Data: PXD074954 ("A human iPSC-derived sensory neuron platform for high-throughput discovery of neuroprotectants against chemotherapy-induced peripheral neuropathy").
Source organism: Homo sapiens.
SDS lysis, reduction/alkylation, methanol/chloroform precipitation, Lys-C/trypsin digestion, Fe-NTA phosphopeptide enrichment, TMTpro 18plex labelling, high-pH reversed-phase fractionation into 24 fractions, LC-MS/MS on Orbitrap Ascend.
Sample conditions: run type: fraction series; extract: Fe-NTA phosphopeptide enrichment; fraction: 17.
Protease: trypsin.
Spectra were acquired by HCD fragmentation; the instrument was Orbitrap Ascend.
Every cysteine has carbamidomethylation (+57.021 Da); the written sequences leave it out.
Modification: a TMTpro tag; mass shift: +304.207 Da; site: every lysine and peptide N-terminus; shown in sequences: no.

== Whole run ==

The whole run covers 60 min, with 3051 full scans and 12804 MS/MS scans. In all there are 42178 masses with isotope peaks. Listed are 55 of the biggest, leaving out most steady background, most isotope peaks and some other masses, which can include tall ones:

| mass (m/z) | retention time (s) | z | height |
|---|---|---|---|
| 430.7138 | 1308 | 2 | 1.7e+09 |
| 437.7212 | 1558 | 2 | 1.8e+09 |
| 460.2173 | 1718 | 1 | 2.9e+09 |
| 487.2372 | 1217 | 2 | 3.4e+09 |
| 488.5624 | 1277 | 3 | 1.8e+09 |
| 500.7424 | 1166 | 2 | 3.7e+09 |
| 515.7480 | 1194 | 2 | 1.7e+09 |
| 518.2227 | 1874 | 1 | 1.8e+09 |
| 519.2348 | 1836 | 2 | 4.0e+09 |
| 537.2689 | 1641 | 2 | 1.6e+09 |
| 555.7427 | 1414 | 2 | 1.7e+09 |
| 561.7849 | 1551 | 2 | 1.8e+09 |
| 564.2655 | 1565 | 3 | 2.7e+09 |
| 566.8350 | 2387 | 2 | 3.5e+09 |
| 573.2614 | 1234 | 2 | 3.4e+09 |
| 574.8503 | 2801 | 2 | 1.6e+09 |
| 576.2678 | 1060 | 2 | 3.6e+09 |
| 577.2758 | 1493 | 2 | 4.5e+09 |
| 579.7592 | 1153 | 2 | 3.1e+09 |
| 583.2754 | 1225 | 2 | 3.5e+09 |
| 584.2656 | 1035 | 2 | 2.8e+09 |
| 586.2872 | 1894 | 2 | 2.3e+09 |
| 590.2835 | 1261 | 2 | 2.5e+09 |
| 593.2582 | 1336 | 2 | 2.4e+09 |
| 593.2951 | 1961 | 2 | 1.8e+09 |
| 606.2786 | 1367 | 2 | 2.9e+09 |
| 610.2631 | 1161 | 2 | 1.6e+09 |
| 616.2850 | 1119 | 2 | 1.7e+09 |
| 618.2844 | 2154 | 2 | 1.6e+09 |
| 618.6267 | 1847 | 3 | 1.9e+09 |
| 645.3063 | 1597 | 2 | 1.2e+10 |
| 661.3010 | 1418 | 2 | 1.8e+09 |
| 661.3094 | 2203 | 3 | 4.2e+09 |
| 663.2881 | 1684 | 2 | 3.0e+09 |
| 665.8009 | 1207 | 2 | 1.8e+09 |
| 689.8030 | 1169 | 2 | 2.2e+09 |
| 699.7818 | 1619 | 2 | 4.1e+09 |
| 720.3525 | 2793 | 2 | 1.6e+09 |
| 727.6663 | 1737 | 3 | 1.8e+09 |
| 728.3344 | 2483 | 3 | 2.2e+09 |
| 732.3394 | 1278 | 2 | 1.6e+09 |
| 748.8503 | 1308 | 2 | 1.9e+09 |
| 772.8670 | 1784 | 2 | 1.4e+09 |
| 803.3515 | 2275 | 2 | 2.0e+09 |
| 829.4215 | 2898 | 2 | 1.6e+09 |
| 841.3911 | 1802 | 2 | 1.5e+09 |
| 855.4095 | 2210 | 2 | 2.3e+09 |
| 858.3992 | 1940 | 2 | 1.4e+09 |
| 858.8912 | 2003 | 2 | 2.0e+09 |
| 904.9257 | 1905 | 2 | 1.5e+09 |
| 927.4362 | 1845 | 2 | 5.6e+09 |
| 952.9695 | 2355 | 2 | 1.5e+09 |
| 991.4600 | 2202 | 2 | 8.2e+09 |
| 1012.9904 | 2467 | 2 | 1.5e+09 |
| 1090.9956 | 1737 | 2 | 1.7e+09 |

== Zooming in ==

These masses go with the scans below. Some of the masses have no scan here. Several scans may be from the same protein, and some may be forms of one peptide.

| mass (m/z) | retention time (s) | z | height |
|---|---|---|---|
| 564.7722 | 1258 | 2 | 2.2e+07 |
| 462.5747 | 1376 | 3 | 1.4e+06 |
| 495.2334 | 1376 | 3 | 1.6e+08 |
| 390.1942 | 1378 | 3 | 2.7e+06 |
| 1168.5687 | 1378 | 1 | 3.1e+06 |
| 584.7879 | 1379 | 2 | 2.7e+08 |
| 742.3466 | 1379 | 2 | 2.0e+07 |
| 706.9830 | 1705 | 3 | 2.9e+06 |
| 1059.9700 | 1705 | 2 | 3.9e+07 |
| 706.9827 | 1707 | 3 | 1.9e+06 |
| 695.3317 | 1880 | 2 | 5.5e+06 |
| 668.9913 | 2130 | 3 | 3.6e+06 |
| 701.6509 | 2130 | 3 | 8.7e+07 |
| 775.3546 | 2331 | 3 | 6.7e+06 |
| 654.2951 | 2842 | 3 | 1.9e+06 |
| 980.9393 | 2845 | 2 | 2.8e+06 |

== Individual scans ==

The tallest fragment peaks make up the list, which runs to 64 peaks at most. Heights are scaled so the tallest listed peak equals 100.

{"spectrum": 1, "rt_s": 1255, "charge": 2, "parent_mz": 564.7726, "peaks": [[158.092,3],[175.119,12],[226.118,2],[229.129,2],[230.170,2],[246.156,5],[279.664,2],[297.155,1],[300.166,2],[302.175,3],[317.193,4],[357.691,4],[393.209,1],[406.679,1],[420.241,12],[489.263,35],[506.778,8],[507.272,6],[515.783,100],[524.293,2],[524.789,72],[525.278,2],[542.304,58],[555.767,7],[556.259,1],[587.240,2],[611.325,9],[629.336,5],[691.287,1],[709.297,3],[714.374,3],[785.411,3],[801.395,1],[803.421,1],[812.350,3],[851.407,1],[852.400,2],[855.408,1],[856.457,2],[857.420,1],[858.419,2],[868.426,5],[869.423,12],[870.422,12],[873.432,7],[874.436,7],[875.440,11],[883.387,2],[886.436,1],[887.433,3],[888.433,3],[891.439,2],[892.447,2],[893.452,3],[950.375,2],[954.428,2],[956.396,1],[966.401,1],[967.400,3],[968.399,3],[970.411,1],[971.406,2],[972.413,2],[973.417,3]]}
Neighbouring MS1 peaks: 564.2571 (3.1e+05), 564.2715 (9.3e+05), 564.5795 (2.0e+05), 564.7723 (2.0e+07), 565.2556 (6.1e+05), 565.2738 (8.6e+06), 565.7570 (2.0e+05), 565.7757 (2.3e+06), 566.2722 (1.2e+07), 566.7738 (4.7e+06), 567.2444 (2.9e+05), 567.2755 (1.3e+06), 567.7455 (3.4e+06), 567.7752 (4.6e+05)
What each peak is: y1 +R = 175.119, y2 +A = 246.156, y3 +A = 317.193, y5 +PQ = 542.304, y6 +S(+79.97) = 709.297, b1 +D = 420.241, b2 +S(+79.97) = 587.240, b4 +PQ = 812.350, b5 +A = 883.387, b6 +A = 954.428, y1-17 = 158.092, y2-17 = 229.129, y3-17 = 300.166, y5-17 = 525.278, y6-98 = 611.325, y6-18 = 691.287, b2-98 = 489.263, b4-98 = 714.374, b5-98 = 785.411, parent-98^2 = 515.783, parent-18^2 = 555.767, parent-17^2 = 556.259, internal PQ = 226.118, internal PQA = 297.155
ID: DS(+79.97)PQAAR, 99%
Protein: Microtubule organization protein AKNA (AKNA, Q7Z591)

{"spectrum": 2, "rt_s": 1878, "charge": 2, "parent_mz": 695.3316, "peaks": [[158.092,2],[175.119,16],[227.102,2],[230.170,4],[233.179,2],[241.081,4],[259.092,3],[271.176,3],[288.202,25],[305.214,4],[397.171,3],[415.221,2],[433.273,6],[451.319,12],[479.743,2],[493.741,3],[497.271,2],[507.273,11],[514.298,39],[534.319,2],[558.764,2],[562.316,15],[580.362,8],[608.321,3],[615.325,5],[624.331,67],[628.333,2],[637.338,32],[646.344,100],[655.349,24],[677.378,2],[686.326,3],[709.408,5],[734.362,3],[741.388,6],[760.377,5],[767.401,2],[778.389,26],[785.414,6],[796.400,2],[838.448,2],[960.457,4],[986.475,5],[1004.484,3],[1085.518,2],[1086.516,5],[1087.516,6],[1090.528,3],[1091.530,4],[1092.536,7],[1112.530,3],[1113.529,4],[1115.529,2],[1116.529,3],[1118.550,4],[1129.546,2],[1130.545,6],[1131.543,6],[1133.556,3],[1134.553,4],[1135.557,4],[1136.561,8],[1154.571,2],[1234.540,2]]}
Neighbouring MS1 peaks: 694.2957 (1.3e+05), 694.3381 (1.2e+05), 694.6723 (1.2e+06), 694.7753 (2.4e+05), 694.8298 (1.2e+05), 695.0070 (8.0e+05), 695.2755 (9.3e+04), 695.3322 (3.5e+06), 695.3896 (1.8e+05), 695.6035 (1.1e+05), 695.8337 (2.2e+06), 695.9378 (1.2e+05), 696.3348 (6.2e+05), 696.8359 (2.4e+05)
What each peak is: y1 +R = 175.119, y2 +L = 288.202, y4 +PE = 514.298, b2 +SD = 507.273, b3 +T = 608.321, y1-17 = 158.092, y2-17 = 271.176, y4-17 = 497.271, y7-98 = 785.414, b5-98 = 778.389, b7-98 = 1004.484, parent-98^2 = 646.344, parent-18^2 = 686.326, internal PE = 227.102, intact tag = 305.214
ID: SDTTS(+79.97)PELR, 90%; or SDTT(+79.97)SPELR, 5%
Positional isomers that this scan does not fully resolve.
Protein: Paired amphipathic helix protein Sin3a (SIN3A, Q96ST3)

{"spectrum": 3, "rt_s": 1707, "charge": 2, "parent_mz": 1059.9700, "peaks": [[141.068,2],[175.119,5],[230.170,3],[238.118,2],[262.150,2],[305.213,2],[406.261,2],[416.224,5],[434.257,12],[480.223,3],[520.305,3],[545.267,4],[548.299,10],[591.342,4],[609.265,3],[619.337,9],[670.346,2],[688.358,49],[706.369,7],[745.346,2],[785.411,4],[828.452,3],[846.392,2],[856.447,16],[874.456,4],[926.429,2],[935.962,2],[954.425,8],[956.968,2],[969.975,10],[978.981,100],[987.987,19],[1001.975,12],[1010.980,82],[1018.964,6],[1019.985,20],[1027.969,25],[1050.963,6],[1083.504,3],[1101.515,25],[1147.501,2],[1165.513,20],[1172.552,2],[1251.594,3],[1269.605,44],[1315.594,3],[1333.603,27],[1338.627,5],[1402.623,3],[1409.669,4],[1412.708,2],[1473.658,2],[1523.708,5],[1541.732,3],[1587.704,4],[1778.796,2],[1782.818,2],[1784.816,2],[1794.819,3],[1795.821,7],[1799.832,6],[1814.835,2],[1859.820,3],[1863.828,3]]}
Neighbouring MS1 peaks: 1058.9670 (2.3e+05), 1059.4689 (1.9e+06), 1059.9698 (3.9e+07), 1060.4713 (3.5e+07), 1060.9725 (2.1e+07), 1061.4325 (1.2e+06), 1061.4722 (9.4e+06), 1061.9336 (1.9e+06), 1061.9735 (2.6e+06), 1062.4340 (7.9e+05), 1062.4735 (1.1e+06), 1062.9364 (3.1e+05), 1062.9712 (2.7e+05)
What each peak is: y1 +R = 175.119, y2 +S = 262.150, y4 +AM(+15.99) = 480.223, y5 +E = 609.265, y11 = 1165.513, y13 +PA = 1333.603, b1 +E = 434.257, b2 +N = 548.299, b3 +A = 619.337, b6 +S(+79.97)PA = 954.425, y4-64 = 416.224, y5-64 = 545.267, y7-64 = 745.346, y8-64 = 846.392, y11-64 = 1101.515, y11-18 = 1147.501, y12-64 = 1172.552, y13-64 = 1269.605, y13-18 = 1315.594, y14-98 = 1402.623, y15-98 = 1473.658, y16-98 = 1587.704, b4-98 = 688.358, b5-98 = 785.411, b6-98 = 856.447, b12-98 = 1412.708, b13-98 = 1541.732, a1 = 406.261, a2 = 520.305, a3 = 591.342, a6 = 926.429, parent-98^2 = 1010.980, parent-64^2 = 1027.969, parent-18^2 = 1050.963, intact tag = 305.213
ID: ENAS(+79.97)PAPGTTAEEAM(+15.99)SR, 99%
Protein: Large proline-rich protein BAG6 (BAG6, P46379)

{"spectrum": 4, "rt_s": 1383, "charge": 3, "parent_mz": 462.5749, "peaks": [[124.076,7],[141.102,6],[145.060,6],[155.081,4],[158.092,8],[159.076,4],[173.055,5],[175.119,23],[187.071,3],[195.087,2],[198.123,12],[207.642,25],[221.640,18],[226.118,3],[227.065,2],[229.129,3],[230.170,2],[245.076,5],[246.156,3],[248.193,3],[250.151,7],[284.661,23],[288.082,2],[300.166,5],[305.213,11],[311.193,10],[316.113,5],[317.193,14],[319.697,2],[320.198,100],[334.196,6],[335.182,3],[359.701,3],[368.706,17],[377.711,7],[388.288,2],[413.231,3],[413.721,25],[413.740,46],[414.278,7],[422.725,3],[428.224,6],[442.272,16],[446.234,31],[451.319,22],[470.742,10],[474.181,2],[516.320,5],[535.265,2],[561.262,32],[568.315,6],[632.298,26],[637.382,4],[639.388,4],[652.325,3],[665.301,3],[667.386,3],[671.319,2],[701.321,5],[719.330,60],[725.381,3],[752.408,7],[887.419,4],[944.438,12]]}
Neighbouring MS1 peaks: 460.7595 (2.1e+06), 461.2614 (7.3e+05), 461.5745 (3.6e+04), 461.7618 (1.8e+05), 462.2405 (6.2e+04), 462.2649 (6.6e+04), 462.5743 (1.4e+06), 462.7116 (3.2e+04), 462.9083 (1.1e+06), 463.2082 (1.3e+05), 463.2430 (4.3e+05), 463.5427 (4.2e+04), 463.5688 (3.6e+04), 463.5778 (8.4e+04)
What each peak is: y1 +R = 175.119, y2 +A = 246.156, y3 +A = 317.193, y4 +E = 446.234, y5 +D = 561.262, y6 +A = 632.298, y7 +S = 719.330, y9 +S(-18.01)V = 887.419, y10 +G = 944.438, b1 +H = 442.272, b1^2 = 221.640, b2^2 +G = 250.151, b3 +S(-18.01) = 568.315, b3^2 = 284.661, b4 +V = 667.386, b4^2 = 334.196, b5^2 +S = 377.711, b6^2 +A = 413.231, b7^2 +D = 470.742, b8^2 +E = 535.265, y1-17 = 158.092, y2-17 = 229.129, y3-17 = 300.166, y4-18 = 428.224, y7-18 = 701.321, b5-18^2 = 368.706, a1 = 414.278, a4 = 639.388, internal SA = 159.076, internal AD = 187.071, internal GS(-18.01)V = 226.118, internal DE-18 = 227.065, internal DE = 245.076, internal ADE = 316.113, intact tag = 305.213
ID: HGS(-18.01)VSADEAAR, 90%
Protein: Ceroid-lipofuscinosis neuronal protein 6 (CLN6, Q9NWW5)

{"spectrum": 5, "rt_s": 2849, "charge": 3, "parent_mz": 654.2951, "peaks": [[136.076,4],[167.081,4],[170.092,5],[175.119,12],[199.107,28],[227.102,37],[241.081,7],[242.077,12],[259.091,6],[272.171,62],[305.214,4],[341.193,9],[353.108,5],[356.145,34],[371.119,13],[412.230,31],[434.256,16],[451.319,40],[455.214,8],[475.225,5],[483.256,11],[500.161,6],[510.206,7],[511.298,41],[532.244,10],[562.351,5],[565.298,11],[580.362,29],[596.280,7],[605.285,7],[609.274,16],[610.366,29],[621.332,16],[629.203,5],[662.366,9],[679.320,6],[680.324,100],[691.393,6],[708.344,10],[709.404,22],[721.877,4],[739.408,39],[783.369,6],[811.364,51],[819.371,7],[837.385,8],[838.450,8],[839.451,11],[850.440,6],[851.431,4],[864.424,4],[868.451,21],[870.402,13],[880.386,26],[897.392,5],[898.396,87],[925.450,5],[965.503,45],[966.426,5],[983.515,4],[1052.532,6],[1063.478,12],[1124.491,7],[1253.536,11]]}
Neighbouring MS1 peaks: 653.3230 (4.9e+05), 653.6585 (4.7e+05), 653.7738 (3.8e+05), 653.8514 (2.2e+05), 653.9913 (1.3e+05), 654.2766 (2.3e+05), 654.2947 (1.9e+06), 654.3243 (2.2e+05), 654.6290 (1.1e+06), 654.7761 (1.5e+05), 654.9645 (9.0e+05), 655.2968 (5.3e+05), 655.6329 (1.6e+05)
What each peak is: y1 +R = 175.119, y2 +P = 272.171, y4 +AS(+79.97) = 510.206, y5 +V = 609.274, y6 +V = 708.344, y7 +E = 837.385, y8 +E = 966.426, y9 +P = 1063.478, y9^2 = 532.244, b1 +E = 434.256, b2 +M = 565.298, b3 +D = 680.324, b4 +M = 811.364, b5 +S = 898.396, b7 +PE = 1124.491, b8 +E = 1253.536, y3-98 = 341.193, y4-98 = 412.230, y5-98 = 511.298, y6-98 = 610.366, y7-98 = 739.408, y7-18 = 819.371, y8-98 = 868.451, y9-98 = 965.503, y9-98^2 = 483.256, y10-98 = 1052.532, b5-18 = 880.386, a4 = 783.369, a5 = 870.402, internal PE-28 = 199.107, internal PE = 227.102, internal EE-18 = 241.081, internal EE = 259.091, internal PEE = 356.145, internal PEEV = 455.214, intact tag = 305.214
ID: EMDMSPEEVVAS(+79.97)PR, 99%
Protein: E3 ubiquitin-protein ligase TRIM32 (TRIM32, Q13049)

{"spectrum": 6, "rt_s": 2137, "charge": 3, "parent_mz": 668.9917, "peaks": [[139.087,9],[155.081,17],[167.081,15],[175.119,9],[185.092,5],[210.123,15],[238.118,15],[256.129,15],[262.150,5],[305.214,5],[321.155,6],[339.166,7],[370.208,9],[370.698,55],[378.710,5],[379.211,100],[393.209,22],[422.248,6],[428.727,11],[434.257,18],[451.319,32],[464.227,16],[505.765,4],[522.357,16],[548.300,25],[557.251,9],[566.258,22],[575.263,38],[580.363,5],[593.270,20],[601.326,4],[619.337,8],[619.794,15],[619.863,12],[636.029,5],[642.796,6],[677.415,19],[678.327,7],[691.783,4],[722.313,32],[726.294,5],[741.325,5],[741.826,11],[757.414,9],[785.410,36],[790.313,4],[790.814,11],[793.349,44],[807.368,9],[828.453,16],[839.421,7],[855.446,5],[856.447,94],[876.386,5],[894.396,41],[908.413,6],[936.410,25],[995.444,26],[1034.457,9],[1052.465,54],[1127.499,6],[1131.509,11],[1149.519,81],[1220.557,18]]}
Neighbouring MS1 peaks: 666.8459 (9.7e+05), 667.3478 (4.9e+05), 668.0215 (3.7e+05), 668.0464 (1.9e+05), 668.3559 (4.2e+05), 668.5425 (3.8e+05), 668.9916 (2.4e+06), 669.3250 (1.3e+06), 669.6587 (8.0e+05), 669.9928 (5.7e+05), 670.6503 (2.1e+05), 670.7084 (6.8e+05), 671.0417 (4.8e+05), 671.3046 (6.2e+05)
Relative to scan 3, the neutral mass is about 113.97 Da lighter. Shared peaks include that scan's b1, b2, b3, y1 and y2.
What each peak is: y1 +R = 175.119, y2 +S = 262.150, y4 +AM = 464.227, y5 +E = 593.270, y6 +E = 722.313, y7 +A = 793.349, y8 +T = 894.396, y9 +T = 995.444, y10 +G = 1052.465, y11 +P = 1149.519, y11^2 = 575.263, y12 +A = 1220.557, b1 +E = 434.257, b2 +N = 548.300, b3 +A = 619.337, b5 +S(-18.01)P = 785.410, b6 +A = 856.447, y8-18 = 876.386, y10-18 = 1034.457, y11-18 = 1131.509, y11-18^2 = 566.258, b3-18 = 601.326, b6-17 = 839.421, a5 = 757.414, a6 = 828.453, internal S(-18.01)P-28 = 139.087, internal PG = 155.081, internal S(-18.01)P = 167.081, internal AS(-18.01)P = 238.118, internal PGT = 256.129, intact tag = 305.214
ID: ENAS(-18.01)PAPGTTAEEAMSR, 85%; or something unlisted, 15%
Protein: Large proline-rich protein BAG6 (BAG6, P46379)

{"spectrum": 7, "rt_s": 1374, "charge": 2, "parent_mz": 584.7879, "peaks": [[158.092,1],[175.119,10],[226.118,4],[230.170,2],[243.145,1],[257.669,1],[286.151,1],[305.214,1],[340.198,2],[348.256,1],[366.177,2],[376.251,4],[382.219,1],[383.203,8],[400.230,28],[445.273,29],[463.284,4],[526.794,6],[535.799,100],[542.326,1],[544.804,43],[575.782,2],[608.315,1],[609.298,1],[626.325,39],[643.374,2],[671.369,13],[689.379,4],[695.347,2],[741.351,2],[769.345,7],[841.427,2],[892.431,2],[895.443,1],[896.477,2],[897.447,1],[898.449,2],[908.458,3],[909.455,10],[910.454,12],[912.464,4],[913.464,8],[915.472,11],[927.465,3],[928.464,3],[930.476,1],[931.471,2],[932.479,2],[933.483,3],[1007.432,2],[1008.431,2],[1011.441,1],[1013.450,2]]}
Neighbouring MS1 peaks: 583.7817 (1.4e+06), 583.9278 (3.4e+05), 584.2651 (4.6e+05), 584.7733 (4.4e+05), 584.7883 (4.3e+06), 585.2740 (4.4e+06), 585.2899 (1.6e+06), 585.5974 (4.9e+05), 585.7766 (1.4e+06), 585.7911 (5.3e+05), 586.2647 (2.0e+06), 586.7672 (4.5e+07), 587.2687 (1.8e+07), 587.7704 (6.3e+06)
What each peak is: y1 +R = 175.119, y3 +PQ = 400.230, y5 +PE = 626.325, b1 +A = 376.251, b4 +S(+79.97)PE = 769.345, y1-17 = 158.092, y2-17 = 286.151, y3-18 = 382.219, y3-17 = 383.203, y5-18 = 608.315, y5-17 = 609.298, y6-98 = 695.347, b2-98 = 445.273, b3-98 = 542.326, b4-98 = 671.369, b6-98 = 896.477, a1 = 348.256, a4 = 741.351, parent-98^2 = 535.799, parent-18^2 = 575.782, internal PQ = 226.118, intact tag = 305.214
ID: AS(+79.97)PEPQR, 99%
Protein: Large proline-rich protein BAG6 (BAG6, P46379)

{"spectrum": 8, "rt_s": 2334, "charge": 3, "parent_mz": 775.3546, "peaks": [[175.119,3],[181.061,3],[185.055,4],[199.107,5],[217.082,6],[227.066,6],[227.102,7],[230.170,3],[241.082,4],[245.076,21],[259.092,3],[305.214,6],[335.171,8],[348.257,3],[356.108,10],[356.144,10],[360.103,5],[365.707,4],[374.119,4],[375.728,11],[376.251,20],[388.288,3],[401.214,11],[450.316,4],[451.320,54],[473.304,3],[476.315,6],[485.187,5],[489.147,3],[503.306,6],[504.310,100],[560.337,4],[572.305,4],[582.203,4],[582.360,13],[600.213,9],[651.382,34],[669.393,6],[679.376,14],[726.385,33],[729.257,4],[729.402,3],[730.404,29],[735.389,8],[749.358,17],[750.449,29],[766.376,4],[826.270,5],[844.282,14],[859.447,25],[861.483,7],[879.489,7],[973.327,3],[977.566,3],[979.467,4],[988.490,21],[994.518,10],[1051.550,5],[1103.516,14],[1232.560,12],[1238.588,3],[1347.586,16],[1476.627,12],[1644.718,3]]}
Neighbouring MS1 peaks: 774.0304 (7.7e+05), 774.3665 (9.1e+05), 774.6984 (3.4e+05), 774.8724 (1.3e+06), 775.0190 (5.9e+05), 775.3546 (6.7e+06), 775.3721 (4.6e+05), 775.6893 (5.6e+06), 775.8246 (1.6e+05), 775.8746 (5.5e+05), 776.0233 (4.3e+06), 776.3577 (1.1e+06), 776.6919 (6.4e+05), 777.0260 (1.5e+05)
What each peak is: y1 +K = 451.320, y2 +M = 582.360, y3 +S(+79.97) = 749.358, b1 +A = 376.251, b2 +Q = 504.310, b4 +PE = 730.404, b5 +E = 859.447, b6 +E = 988.490, b7 +D = 1103.516, b8 +E = 1232.560, b9 +D = 1347.586, b10 +E = 1476.627, y3-98 = 651.382, y4-98 = 750.449, y4-98^2 = 375.728, y5-98 = 879.489, y6-98 = 994.518, y8-98 = 1238.588, b12-98 = 1644.718, a1 = 348.257, a2 = 476.315, internal PE-28 = 199.107, internal ED-28 = 217.082, internal ED-18 = 227.066, internal PE = 227.102, internal EE-18 = 241.082, internal ED = 245.076, internal EE = 259.092, internal EED-18 = 356.108, internal PEE = 356.144, internal DED = 360.103, internal EED = 374.119, internal PEEE = 485.187, internal EDED = 489.147, internal PEEED = 600.213, internal PEEEDE = 729.257, intact tag = 305.214
ID: AQPEEEDEDEVS(+79.97)MK, 99%
Protein: FK506-binding protein 15 (FKBP15, Q5T1M5)

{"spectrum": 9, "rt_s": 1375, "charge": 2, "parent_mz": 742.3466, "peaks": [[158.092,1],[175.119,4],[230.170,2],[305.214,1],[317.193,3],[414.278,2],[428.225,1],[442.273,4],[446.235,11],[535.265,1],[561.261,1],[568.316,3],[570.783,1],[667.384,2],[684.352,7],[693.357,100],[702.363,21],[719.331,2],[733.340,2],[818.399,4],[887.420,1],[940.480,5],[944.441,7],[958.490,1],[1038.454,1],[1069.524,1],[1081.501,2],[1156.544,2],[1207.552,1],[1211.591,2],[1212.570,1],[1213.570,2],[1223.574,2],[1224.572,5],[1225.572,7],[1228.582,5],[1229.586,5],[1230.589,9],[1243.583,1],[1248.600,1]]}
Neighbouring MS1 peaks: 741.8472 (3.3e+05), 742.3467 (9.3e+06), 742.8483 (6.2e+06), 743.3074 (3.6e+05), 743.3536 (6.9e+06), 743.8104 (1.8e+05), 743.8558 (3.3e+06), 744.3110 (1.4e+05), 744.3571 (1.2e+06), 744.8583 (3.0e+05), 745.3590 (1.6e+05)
Compared with scan 4, the neutral mass is about 97.98 Da heavier. Recurring here: scan 4's b1, y1, y3, y4, y5 and y7.
What each peak is: y1 +R = 175.119, y3 +AA = 317.193, y4 +E = 446.235, y5 +D = 561.261, y7 +SA = 719.331, y8 +V = 818.399, b1 +H = 442.273, b7 = 1038.454, y1-17 = 158.092, y4-18 = 428.225, y9-98 = 887.420, y10-98 = 944.441, b3-98 = 568.316, b4-98 = 667.384, b7-98 = 940.480, b8-98 = 1069.524, b8-98^2 = 535.265, b9-98^2 = 570.783, b10-98 = 1211.591, a1 = 414.278, parent-98^2 = 693.357, parent-18^2 = 733.340, intact tag = 305.214
ID: HGS(+79.97)VSADEAAR, 99%
Protein: Ceroid-lipofuscinosis neuronal protein 6 (CLN6, Q9NWW5)

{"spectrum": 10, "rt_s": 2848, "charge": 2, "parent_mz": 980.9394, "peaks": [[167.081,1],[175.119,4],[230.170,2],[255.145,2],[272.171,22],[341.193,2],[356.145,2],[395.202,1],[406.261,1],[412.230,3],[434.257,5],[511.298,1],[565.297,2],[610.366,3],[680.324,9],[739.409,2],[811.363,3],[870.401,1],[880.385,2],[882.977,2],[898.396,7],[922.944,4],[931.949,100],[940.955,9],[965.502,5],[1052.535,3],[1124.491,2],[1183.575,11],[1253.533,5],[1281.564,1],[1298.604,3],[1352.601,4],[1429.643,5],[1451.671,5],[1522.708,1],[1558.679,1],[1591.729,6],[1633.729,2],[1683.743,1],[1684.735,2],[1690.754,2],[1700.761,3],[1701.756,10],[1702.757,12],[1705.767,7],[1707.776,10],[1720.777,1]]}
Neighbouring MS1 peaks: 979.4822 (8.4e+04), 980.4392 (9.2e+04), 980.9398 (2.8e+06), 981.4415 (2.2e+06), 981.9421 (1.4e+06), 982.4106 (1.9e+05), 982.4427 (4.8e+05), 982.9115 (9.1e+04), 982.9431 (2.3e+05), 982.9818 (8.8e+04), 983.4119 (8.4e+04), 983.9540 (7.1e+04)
Same neutral mass as scan 5, in a different charge state and at about the same time. The peaks in common include that scan's b2, b3, b4, b5, b7, b8, y1 and y2.
What each peak is: y1 +R = 175.119, y2 +P = 272.171, y11 = 1281.564, b1 +E = 434.257, b2 +M = 565.297, b3 +D = 680.324, b4 +M = 811.363, b5 +S = 898.396, b7 +PE = 1124.491, b8 +E = 1253.533, b9 +V = 1352.601, b10 +V = 1451.671, b11 +A = 1522.708, y2-17 = 255.145, y3-98 = 341.193, y4-98 = 412.230, y5-98 = 511.298, y6-98 = 610.366, y7-98 = 739.409, y9-98 = 965.502, y10-98 = 1052.535, y11-98 = 1183.575, y12-98 = 1298.604, y13-98 = 1429.643, b5-18 = 880.385, b12-98 = 1591.729, a1 = 406.261, a5 = 870.401, parent-98^2 = 931.949, internal PEE = 356.145
ID: EMDMSPEEVVAS(+79.97)PR, 99%
Protein: E3 ubiquitin-protein ligase TRIM32 (TRIM32, Q13049)

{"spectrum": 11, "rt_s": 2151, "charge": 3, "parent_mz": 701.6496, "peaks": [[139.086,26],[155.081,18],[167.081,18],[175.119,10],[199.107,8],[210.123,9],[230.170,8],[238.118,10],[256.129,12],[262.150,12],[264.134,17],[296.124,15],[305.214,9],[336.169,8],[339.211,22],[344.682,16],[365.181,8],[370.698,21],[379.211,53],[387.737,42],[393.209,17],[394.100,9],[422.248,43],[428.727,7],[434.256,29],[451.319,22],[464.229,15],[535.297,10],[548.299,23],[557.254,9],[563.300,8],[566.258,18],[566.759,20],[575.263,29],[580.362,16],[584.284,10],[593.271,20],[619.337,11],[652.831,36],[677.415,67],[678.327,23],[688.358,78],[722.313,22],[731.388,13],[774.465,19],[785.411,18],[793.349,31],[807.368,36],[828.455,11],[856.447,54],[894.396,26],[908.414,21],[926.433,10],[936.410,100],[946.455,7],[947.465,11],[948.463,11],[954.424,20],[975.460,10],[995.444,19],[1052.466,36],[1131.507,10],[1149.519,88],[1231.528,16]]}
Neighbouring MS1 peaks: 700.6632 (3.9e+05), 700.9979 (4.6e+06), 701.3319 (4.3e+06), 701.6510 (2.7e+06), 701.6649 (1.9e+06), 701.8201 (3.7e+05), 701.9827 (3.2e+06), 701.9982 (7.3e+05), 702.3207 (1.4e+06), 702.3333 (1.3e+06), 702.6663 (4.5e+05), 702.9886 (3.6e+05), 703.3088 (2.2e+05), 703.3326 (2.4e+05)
Relative to scan 3, the neutral mass is about 16.00 Da lighter. The peaks in common include scan 3's b1, b2, b3, b6, y1 and y2. Moved by the same mass: scan 3's y4 to 464.229, y5 to 593.271, y11 to 1149.519.
What each peak is: y1 +R = 175.119, y2 +S = 262.150, y4 +AM = 464.229, y5 +E = 593.271, y6 +E = 722.313, y7 +A = 793.349, y8 +T = 894.396, y9 +T = 995.444, y10 +G = 1052.466, y11 +P = 1149.519, y11^2 = 575.263, b1 +E = 434.256, b2 +N = 548.299, b3 +A = 619.337, b6 +S(+79.97)PA = 954.424, y11-18 = 1131.507, y11-18^2 = 566.258, b4-98 = 688.358, b5-98 = 785.411, b6-98 = 856.447, b6-18 = 936.410, a6 = 926.433, internal PG = 155.081, internal PGT-18 = 238.118, internal PGT = 256.129, internal PGTTAE = 557.254, intact tag = 305.214, y11-18^2 M+1 = 566.759
ID: ENAS(+79.97)PAPGTTAEEAMSR, 99%
Protein: Large proline-rich protein BAG6 (BAG6, P46379)

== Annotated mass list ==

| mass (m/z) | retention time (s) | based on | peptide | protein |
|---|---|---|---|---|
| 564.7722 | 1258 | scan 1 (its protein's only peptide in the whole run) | DS(+79.97)PQAAR | AKNA (rests on one peptide) |
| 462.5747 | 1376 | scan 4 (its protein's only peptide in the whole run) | HGS(-18.01)VSADEAAR | CLN6 (rests on one peptide) |
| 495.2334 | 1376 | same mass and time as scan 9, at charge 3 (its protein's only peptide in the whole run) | HGS(+79.97)VSADEAAR | CLN6 (rests on one peptide) |
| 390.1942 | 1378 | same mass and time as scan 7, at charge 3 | AS(+79.97)PEPQR | BAG6 |
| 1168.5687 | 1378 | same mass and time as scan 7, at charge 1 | AS(+79.97)PEPQR | BAG6 |
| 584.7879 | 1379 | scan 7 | AS(+79.97)PEPQR | BAG6 |
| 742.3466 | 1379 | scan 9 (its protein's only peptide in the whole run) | HGS(+79.97)VSADEAAR | CLN6 (rests on one peptide) |
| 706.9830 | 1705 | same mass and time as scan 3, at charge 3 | ENAS(+79.97)PAPGTTAEEAM(+15.99)SR | BAG6 |
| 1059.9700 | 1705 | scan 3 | ENAS(+79.97)PAPGTTAEEAM(+15.99)SR | BAG6 |
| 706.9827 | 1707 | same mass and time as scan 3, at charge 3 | ENAS(+79.97)PAPGTTAEEAM(+15.99)SR | BAG6 |
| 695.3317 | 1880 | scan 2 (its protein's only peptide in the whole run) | SDTTS(+79.97)PELR (site uncertain) | SIN3A (rests on one peptide) |
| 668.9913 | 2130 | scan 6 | ENAS(-18.01)PAPGTTAEEAMSR | BAG6 |
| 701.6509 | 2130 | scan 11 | ENAS(+79.97)PAPGTTAEEAMSR | BAG6 |
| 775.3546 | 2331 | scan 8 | AQPEEEDEDEVS(+79.97)MK | FKBP15 |
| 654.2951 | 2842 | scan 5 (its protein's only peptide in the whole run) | EMDMSPEEVVAS(+79.97)PR | TRIM32 (rests on one peptide) |
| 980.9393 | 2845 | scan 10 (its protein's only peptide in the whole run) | EMDMSPEEVVAS(+79.97)PR | TRIM32 (rests on one peptide) |

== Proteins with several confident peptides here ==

- Scans 3, 6, 7 and 11: 2 peptides of Large proline-rich protein BAG6 (BAG6, P46379). These scans cover residues 963-986 of its 1132 residues.